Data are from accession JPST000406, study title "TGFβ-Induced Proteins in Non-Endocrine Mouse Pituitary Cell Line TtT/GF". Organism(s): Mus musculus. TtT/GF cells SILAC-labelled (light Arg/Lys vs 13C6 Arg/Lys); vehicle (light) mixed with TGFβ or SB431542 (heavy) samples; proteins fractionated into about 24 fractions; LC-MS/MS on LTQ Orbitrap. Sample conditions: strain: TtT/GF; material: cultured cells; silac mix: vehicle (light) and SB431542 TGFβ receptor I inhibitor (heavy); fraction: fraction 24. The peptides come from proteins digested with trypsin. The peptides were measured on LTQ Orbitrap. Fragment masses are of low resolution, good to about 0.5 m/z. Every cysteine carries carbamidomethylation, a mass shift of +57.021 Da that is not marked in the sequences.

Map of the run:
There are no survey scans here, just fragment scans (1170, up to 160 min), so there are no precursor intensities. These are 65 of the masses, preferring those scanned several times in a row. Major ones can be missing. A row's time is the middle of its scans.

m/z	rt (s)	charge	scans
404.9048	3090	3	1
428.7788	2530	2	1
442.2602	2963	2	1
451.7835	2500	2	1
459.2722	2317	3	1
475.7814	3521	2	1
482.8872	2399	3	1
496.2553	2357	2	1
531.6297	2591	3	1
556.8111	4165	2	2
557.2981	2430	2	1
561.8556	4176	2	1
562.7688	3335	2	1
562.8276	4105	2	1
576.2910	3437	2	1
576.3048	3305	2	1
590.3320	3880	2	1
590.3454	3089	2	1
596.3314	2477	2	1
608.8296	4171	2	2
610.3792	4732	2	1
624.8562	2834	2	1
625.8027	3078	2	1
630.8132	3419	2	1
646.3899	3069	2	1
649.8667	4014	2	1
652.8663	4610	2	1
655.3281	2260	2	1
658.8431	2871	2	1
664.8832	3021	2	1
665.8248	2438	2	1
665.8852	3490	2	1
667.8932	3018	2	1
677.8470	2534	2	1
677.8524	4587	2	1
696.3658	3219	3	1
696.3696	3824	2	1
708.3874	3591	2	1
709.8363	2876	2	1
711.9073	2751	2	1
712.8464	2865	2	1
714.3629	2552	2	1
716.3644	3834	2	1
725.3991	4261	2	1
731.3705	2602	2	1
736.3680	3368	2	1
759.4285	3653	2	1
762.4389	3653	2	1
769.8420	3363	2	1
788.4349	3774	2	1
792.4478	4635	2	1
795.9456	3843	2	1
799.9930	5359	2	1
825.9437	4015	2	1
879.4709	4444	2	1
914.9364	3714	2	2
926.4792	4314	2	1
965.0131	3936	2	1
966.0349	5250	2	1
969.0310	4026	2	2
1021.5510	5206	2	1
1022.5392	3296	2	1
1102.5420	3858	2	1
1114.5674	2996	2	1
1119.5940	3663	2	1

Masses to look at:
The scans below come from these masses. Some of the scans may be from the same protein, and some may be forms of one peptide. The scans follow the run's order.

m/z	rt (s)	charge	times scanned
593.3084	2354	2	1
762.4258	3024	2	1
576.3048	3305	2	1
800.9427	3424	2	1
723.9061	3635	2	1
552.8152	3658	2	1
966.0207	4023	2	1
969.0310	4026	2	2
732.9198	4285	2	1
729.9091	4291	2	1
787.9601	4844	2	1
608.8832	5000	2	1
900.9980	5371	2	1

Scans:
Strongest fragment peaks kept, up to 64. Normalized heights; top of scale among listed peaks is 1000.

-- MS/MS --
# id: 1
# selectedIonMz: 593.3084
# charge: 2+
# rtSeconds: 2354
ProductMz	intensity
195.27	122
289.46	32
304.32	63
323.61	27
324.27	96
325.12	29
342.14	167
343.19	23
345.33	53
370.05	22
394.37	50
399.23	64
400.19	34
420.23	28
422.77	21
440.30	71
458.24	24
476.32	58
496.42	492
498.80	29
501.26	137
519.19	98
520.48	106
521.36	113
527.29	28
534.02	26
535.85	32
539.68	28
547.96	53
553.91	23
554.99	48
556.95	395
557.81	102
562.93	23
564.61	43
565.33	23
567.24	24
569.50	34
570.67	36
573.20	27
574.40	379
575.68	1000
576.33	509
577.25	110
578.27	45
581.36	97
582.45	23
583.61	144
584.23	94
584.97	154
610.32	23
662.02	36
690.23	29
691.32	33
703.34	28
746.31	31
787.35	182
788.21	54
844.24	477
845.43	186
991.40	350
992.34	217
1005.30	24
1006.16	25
Peak identities: 440.30 [y_3], 690.23 [y_5], 787.35 [y_6], 844.24 [y_7], 991.40 [y_8], 195.27 [b_2], 342.14 [b_3], 399.23 [b_4], 746.31 [b_7], 324.27 [b_3-H2O], 581.36 [a_6], 496.42 [y_8++ or b_5], 584.23 [precursor-H2O++], 788.21 [y_6 iso1], 845.43 [y_7 iso1], 992.34 [y_8 iso1]
Best match: GHFGPIHCVR[+6.0201]
Confidence: 0.99

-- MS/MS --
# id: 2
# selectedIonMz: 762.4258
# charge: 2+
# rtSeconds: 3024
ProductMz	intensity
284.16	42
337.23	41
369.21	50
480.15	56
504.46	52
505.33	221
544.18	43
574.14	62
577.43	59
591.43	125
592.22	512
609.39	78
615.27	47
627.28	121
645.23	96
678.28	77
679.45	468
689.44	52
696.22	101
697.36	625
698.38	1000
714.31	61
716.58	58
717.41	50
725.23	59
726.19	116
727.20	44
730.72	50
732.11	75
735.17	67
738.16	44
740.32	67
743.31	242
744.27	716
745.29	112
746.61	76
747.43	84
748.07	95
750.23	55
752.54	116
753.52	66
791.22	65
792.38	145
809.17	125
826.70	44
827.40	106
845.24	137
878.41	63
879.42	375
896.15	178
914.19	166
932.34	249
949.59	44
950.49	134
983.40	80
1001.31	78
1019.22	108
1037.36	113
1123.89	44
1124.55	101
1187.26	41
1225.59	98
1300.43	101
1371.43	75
Peak identities: 337.23 [y_3], 505.33 [y_5], 592.22 [y_6], 679.45 [y_7], 792.38 [y_8], 879.42 [y_9], 950.49 [y_10], 1037.36 [y_11], 1124.55 [y_12], 1225.59 [y_13], 698.38 [y_15++], 574.14 [b_7], 645.23 [b_8], 732.11 [b_9], 845.24 [b_10], 932.34 [b_11], 1019.22 [b_12], 1300.43 [b_15], 1371.43 [b_16], 627.28 [b_8-H2O], 714.31 [b_9-H2O], 827.40 [b_10-H2O], 914.19 [b_11-H2O], 1001.31 [b_12-H2O]
Best match: AGAVTSSASLSSPALAK[+6.0201]
Confidence: 0.99

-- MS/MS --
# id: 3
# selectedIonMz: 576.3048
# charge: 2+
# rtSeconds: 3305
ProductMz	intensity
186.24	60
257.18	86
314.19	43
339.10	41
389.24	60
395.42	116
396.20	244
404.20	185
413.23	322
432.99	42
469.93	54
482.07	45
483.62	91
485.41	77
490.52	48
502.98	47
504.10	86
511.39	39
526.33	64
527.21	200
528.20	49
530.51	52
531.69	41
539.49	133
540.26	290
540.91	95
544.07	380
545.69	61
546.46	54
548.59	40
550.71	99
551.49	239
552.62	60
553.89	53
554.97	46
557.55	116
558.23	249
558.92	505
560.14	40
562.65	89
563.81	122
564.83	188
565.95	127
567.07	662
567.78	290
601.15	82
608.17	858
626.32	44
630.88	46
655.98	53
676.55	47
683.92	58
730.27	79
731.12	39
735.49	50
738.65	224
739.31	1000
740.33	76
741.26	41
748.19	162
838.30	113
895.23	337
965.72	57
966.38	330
Peak identities: 404.20 [y_4], 608.17 [y_6], 739.31 [y_7], 838.30 [y_8], 895.23 [y_9], 966.38 [y_10], 483.62 [y_10++], 257.18 [b_3], 413.23 [b_5], 544.07 [b_6], 601.15 [b_7], 748.19 [b_8], 396.20 [b_5-NH3], 730.27 [b_8-H2O], 567.07 [precursor-H2O++], 740.33 [y_7 iso1]
Best match: GQAGVMGFPGPK[+6.0201]
Confidence: 0.99

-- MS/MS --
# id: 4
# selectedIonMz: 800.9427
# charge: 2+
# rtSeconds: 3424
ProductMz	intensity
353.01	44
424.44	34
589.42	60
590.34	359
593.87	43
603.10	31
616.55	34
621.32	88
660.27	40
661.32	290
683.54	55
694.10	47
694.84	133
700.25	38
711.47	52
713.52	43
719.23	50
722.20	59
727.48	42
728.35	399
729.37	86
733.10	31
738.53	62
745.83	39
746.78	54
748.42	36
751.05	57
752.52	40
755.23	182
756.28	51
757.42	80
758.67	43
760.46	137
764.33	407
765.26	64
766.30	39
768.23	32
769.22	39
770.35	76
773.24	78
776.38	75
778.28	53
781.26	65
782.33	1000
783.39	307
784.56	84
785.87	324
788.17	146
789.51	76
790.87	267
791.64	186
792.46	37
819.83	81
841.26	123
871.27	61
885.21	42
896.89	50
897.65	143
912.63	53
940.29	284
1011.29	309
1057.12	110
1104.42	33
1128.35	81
Peak identities: 590.34 [y_5], 661.32 [y_6], 760.46 [y_7], 1057.12 [y_9], 1128.35 [y_10], 621.32 [y_11++], 694.84 [y_12++], 841.26 [b_7], 940.29 [b_8], 1011.29 [b_9]
Best match: LVFLACHVAPTNPR[+6.0201]
Confidence: 0.99

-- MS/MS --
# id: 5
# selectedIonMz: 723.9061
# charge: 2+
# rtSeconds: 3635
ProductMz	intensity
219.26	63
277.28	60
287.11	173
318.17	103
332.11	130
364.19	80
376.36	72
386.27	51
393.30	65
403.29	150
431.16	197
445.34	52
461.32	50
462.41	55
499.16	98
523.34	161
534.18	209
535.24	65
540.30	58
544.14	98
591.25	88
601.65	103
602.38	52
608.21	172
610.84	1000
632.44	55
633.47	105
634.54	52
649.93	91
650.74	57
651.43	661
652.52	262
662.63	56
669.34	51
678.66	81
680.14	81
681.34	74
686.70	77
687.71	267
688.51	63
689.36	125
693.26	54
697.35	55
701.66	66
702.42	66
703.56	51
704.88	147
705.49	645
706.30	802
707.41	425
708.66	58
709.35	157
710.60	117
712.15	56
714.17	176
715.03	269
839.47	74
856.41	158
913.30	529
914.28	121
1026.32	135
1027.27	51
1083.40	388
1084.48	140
Peak identities: 608.21 [y_5], 709.35 [y_6], 856.41 [y_7], 913.30 [y_8], 1026.32 [y_9], 1083.40 [y_10], 610.84 [y_11++], 364.19 [b_3], 534.18 [b_5], 591.25 [b_6], 839.47 [b_8], 601.65 [y_11-H2O++], 715.03 [precursor-H2O++], 535.24 [b_5 iso1], 914.28 [y_8 iso1], 1027.27 [y_9 iso1], 1084.48 [y_10 iso1]
Best match: ILHGLGFTPAMQR[+6.0201]
Confidence: 0.99

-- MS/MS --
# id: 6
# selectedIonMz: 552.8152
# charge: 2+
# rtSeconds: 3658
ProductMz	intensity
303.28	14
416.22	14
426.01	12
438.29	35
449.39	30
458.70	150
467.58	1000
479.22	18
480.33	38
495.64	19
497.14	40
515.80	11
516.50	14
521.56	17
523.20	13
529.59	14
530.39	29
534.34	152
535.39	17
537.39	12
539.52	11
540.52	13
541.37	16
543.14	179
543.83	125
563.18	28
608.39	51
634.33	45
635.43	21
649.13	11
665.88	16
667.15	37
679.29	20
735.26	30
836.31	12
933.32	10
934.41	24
Peak identities: 438.29 [y_4], 608.39 [y_6], 467.58 [y_10++], 497.14 [b_6], 667.15 [b_8], 534.34 [y_5-NH3], 458.70 [y_10-H2O++], 543.83 [precursor-H2O++], 535.39 [y_5-NH3 iso1]
Best match: GLPGTAGLPGMK[+6.0201]
Confidence: 0.70

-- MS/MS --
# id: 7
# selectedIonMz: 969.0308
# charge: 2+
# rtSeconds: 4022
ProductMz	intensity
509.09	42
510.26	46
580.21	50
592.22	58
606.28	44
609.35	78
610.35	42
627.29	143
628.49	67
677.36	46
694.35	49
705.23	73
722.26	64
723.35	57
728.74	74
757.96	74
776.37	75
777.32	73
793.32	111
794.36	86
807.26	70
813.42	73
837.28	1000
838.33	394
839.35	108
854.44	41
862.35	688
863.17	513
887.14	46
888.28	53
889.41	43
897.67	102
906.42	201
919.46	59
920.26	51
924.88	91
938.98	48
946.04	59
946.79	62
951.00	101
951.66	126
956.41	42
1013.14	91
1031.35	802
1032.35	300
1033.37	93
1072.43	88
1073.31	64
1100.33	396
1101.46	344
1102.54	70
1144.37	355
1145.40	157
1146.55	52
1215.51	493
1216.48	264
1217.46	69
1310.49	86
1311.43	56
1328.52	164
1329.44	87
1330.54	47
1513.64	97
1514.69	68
Peak identities: 627.29 [y_6], 837.28 [y_8], 1031.35 [y_10], 1144.37 [y_11], 1215.51 [y_12], 1328.52 [y_13], 728.74 [y_15++], 1513.64 [y_16], 862.35 [y_18++], 919.46 [y_19++], 793.32 [b_9], 906.42 [b_10], 1100.33 [b_12], 956.41 [y_9-H2O], 592.22 [b_7-NH3], 705.23 [b_8-NH3], 776.37 [b_9-NH3], 510.26 [a_6], 694.35 [a_8], 1310.49 [b_14 or y_13-H2O], 838.33 [y_8 iso1], 1032.35 [y_10 iso1], 1101.46 [b_12 iso1], 1145.40 [y_11 iso1], 1216.48 [y_12 iso1], 1329.44 [y_13 iso1], 1514.69 [y_16 iso1]
Best match: VNPLGGAIALGHPLGCTGAR[+6.0201]
Confidence: 0.99

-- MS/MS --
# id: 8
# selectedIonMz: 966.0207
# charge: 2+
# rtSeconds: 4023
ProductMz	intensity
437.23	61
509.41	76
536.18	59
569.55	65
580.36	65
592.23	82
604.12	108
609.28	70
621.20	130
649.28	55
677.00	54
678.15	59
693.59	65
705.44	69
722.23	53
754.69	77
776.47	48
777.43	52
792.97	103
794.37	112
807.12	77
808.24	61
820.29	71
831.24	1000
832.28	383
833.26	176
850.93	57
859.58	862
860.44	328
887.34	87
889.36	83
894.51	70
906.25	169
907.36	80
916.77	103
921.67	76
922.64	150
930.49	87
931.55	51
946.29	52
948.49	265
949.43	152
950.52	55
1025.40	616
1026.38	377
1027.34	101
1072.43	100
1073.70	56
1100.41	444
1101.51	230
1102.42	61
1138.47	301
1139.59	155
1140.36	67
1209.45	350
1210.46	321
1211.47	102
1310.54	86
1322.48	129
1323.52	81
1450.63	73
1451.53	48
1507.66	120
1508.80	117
Against scan 7, the neutral mass is about 6.02 Da lighter. Recurring here: scan 7's b_10 and b_12. Shifted by that mass: scan 7's y_6 to 621.20, y_8 to 831.24, y_10 to 1025.40, y_11 to 1138.47, y_12 to 1209.45.
Peak identities: 621.20 [y_6], 831.24 [y_8], 1025.40 [y_10], 1138.47 [y_11], 569.55 [y_11++], 1209.45 [y_12], 1322.48 [y_13], 1450.63 [y_15], 1507.66 [y_16], 859.58 [y_18++], 916.77 [y_19++], 609.28 [b_7], 722.23 [b_8], 906.25 [b_10], 1100.41 [b_12], 1310.54 [b_14], 604.12 [y_6-NH3], 592.23 [b_7-NH3], 705.44 [b_8-NH3], 776.47 [b_9-NH3], 889.36 [b_10-NH3], 946.29 [b_11-NH3], 1072.43 [a_12], 832.28 [y_8 iso1], 907.36 [b_10 iso1], 1026.38 [y_10 iso1], 1101.51 [b_12 iso1], 1139.59 [y_11 iso1], 1210.46 [y_12 iso1], 1323.52 [y_13 iso1], 1451.53 [y_15 iso1], 1508.80 [y_16 iso1]
Best match: VNPLGGAIALGHPLGCTGAR
Confidence: 0.99

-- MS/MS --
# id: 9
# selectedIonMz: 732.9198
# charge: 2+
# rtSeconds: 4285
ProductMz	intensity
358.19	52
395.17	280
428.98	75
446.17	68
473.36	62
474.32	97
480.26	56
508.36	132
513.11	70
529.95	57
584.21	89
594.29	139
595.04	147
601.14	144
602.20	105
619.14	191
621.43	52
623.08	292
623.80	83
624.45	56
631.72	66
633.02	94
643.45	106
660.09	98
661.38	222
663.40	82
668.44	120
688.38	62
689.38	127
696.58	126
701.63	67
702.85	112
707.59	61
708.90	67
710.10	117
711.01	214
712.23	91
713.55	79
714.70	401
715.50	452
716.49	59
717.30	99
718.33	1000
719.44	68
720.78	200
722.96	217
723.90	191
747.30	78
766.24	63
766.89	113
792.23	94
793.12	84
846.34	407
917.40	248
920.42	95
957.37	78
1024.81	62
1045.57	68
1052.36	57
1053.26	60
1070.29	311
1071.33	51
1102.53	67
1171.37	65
Peak identities: 395.17 [y_3], 508.36 [y_4], 621.43 [y_5], 718.33 [y_6], 846.34 [y_7], 917.40 [y_8], 1045.57 [y_9], 1102.53 [y_10], 619.14 [b_7], 747.30 [b_8], 957.37 [b_10], 1070.29 [b_11], 1171.37 [b_12], 529.95 [b_6-H2O], 601.14 [b_7-H2O], 1052.36 [b_11-H2O], 719.44 [y_6 iso1], 1071.33 [b_11 iso1]
Best match: GAFSGQAQPLLTLR[+6.0201]
Confidence: 0.99

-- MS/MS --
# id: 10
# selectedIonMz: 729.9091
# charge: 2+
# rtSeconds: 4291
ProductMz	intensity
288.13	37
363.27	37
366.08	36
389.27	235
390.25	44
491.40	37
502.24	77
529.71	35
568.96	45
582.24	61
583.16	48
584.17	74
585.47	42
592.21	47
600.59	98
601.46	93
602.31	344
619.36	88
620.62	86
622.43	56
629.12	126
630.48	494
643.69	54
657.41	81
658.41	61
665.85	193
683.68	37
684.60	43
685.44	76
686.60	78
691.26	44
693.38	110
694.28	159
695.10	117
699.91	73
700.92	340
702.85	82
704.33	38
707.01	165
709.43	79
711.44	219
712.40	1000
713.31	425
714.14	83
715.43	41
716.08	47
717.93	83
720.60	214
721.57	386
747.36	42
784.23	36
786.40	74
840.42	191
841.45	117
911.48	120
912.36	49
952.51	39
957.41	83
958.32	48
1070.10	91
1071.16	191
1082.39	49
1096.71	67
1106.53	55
Compared with scan 9, this peptide measures about 6.02 Da lighter. The peaks in common include scan 9's b_7, b_8 and b_10. Shifted by that mass: scan 9's y_3 to 389.27, y_4 to 502.24, y_6 to 712.40, y_7 to 840.42, y_8 to 911.48.
Peak identities: 288.13 [y_2], 389.27 [y_3], 502.24 [y_4], 712.40 [y_6], 840.42 [y_7], 911.48 [y_8], 1096.71 [y_10], 665.85 [y_12++], 363.27 [b_4], 619.36 [b_7], 747.36 [b_8], 957.41 [b_10], 694.28 [y_6-H2O], 720.60 [precursor-H2O++], 390.25 [y_3 iso1], 713.31 [y_6 iso1], 841.45 [y_7 iso1], 912.36 [y_8 iso1], 958.32 [b_10 iso1]
Best match: GAFSGQAQPLLTLR
Confidence: 0.99

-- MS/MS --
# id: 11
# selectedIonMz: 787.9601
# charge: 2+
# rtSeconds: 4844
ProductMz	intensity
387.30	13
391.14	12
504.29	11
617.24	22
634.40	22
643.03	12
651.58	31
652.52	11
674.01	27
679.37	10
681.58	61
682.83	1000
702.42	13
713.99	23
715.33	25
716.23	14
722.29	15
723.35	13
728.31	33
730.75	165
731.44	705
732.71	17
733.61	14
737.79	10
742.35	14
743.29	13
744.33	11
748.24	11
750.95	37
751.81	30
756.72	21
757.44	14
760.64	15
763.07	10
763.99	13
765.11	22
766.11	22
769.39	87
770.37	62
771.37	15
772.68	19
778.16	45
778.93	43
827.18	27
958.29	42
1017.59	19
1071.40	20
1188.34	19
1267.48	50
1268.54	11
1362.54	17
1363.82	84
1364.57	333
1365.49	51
Peak identities: 728.31 [y_6], 827.18 [y_7], 1267.48 [y_11], 634.40 [y_11++], 1364.57 [y_12], 682.83 [y_12++], 731.44 [y_13++], 617.24 [b_6], 748.24 [b_7], 1268.54 [y_11 iso1], 1365.49 [y_12 iso1]
Best match: IPPPVIMVQNVSFK[+6.0201]
Confidence: 0.99

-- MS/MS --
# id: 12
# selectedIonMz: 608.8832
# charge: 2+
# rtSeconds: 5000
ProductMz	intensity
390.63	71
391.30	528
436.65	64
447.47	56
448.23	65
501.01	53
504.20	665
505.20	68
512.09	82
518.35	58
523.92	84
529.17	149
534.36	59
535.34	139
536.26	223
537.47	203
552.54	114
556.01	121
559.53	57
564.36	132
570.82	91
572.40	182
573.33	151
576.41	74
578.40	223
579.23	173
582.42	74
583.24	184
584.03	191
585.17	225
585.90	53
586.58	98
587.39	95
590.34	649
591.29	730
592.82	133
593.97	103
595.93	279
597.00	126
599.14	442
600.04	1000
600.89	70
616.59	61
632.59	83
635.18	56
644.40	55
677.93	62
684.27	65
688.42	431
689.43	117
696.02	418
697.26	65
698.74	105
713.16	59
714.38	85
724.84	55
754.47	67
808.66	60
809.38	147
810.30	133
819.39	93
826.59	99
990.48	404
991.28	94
Peak identities: 391.30 [y_3], 504.20 [y_4], 688.42 [y_6], 819.39 [y_7], 990.48 [y_9], 529.17 [b_5], 713.16 [b_7], 512.09 [b_5-NH3], 583.24 [b_6-NH3], 809.38 [b_8-NH3], 600.04 [precursor-H2O++], 505.20 [y_4 iso1], 689.43 [y_6 iso1]
Best match: LIGNMALLPLR[+6.0201]
Confidence: 0.99

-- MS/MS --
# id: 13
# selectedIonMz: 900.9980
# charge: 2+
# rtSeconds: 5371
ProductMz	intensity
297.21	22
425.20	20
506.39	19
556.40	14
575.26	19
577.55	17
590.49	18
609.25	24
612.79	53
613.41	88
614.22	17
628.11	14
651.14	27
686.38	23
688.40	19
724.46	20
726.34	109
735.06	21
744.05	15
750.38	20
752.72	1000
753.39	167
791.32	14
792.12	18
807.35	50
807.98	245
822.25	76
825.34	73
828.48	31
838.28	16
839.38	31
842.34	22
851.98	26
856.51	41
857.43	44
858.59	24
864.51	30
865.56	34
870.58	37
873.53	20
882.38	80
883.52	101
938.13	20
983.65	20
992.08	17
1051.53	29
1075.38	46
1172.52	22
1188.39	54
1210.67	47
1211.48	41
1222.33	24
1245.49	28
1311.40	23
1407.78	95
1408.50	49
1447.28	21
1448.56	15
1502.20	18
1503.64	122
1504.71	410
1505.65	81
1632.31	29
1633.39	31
Peak identities: 425.20 [y_5], 613.41 [y_7], 726.34 [y_8], 825.34 [y_9], 1051.53 [y_11], 1407.78 [y_14], 1504.71 [y_15], 752.72 [y_15++], 865.56 [y_17++], 750.38 [b_7], 1075.38 [b_10], 1188.39 [b_11], 1245.49 [b_12], 807.35 [y_9-H2O], 807.98 [y_16-H2O++], 614.22 [y_7 iso1], 1505.65 [y_15 iso1]
Best match: APQPPVCLLVLGMAGSGK[+6.0201]
Confidence: 0.99

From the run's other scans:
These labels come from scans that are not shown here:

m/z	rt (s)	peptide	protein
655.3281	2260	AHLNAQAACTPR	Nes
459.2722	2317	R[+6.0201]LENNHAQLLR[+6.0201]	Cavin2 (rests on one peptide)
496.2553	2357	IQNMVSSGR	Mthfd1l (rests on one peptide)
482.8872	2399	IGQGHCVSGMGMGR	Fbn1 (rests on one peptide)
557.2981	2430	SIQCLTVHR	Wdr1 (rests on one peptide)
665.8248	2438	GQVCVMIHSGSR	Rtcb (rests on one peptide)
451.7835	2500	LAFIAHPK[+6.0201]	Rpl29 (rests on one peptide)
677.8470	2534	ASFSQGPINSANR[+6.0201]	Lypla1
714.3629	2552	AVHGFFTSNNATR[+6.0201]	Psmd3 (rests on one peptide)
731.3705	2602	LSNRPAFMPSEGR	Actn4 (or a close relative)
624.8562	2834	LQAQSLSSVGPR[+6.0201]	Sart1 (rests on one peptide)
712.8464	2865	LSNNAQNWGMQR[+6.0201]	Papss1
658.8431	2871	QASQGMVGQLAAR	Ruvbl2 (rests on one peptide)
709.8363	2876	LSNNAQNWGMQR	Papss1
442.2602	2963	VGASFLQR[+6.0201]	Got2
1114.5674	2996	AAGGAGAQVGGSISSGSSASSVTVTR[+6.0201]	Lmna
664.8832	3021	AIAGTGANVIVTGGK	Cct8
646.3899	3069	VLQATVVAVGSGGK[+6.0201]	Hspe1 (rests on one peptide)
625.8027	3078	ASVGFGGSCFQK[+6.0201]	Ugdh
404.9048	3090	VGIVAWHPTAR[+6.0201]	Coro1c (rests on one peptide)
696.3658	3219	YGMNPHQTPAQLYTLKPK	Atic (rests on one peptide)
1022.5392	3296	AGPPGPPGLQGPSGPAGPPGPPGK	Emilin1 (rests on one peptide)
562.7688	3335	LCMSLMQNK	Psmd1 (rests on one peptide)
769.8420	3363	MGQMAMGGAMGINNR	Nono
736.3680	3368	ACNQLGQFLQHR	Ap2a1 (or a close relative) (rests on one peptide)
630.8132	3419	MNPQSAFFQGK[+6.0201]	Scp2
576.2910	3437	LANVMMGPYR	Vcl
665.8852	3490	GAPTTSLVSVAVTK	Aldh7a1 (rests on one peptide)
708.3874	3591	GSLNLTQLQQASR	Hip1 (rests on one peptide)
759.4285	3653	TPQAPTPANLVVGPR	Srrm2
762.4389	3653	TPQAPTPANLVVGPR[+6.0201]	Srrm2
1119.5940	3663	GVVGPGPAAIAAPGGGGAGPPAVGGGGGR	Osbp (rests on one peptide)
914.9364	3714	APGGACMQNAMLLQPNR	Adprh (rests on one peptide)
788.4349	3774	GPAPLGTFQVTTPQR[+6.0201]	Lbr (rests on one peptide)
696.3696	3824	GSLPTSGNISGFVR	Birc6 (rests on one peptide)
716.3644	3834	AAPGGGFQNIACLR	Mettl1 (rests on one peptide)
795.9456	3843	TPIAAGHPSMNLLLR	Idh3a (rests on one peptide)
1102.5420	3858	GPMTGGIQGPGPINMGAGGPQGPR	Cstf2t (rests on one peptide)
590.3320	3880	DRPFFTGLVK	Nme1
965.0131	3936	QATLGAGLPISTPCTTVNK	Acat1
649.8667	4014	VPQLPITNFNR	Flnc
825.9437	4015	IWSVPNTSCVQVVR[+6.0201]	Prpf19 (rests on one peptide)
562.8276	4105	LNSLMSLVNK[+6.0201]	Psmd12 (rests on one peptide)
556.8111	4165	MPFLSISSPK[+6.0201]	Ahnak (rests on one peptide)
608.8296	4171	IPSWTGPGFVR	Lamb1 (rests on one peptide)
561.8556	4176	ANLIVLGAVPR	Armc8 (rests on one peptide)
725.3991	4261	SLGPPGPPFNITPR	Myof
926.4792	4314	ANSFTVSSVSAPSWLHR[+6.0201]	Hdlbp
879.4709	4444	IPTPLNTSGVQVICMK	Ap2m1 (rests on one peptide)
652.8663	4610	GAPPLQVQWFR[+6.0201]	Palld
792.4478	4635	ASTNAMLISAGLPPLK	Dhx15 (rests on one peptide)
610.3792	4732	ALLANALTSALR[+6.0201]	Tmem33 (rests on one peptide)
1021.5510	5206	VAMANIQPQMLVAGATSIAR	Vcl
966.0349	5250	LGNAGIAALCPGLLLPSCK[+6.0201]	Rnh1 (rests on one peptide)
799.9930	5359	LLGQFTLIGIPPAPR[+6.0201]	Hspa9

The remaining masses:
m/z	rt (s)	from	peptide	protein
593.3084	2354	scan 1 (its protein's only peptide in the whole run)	GHFGPIHCVR[+6.0201]	Strap (rests on one peptide)
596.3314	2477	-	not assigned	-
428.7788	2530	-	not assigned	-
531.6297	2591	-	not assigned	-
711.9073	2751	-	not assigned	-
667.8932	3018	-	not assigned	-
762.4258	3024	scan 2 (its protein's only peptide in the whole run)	AGAVTSSASLSSPALAK[+6.0201]	Tcof1 (rests on one peptide)
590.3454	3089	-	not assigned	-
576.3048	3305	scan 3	GQAGVMGFPGPK[+6.0201]	Col1a1
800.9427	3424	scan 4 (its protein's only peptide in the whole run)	LVFLACHVAPTNPR[+6.0201]	Mcm6 (rests on one peptide)
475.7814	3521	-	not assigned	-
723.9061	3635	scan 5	ILHGLGFTPAMQR[+6.0201]	Abcf2
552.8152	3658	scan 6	GLPGTAGLPGMK[+6.0201] (uncertain)	Col1a1, if the peptide is right
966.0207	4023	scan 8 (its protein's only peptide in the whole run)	VNPLGGAIALGHPLGCTGAR	Acaa1a (or a close relative) (rests on one peptide)
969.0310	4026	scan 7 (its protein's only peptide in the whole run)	VNPLGGAIALGHPLGCTGAR[+6.0201]	Acaa1a (or a close relative) (rests on one peptide)
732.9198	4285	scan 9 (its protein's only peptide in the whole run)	GAFSGQAQPLLTLR[+6.0201]	Tbc1d5 (rests on one peptide)
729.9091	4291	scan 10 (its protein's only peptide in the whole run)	GAFSGQAQPLLTLR	Tbc1d5 (rests on one peptide)
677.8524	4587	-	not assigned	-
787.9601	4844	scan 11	IPPPVIMVQNVSFK[+6.0201]	Abcf2
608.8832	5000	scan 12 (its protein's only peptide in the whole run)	LIGNMALLPLR[+6.0201]	Arpc3 (rests on one peptide)
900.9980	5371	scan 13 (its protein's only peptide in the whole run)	APQPPVCLLVLGMAGSGK[+6.0201]	Gpn1 (rests on one peptide)

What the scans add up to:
- Scans 5 and 11: 2 peptides of ATP-binding cassette sub-family F member 2 (Abcf2, Q99LE6). These scans cover residues 216-228 and 396-409 of its 628 residues.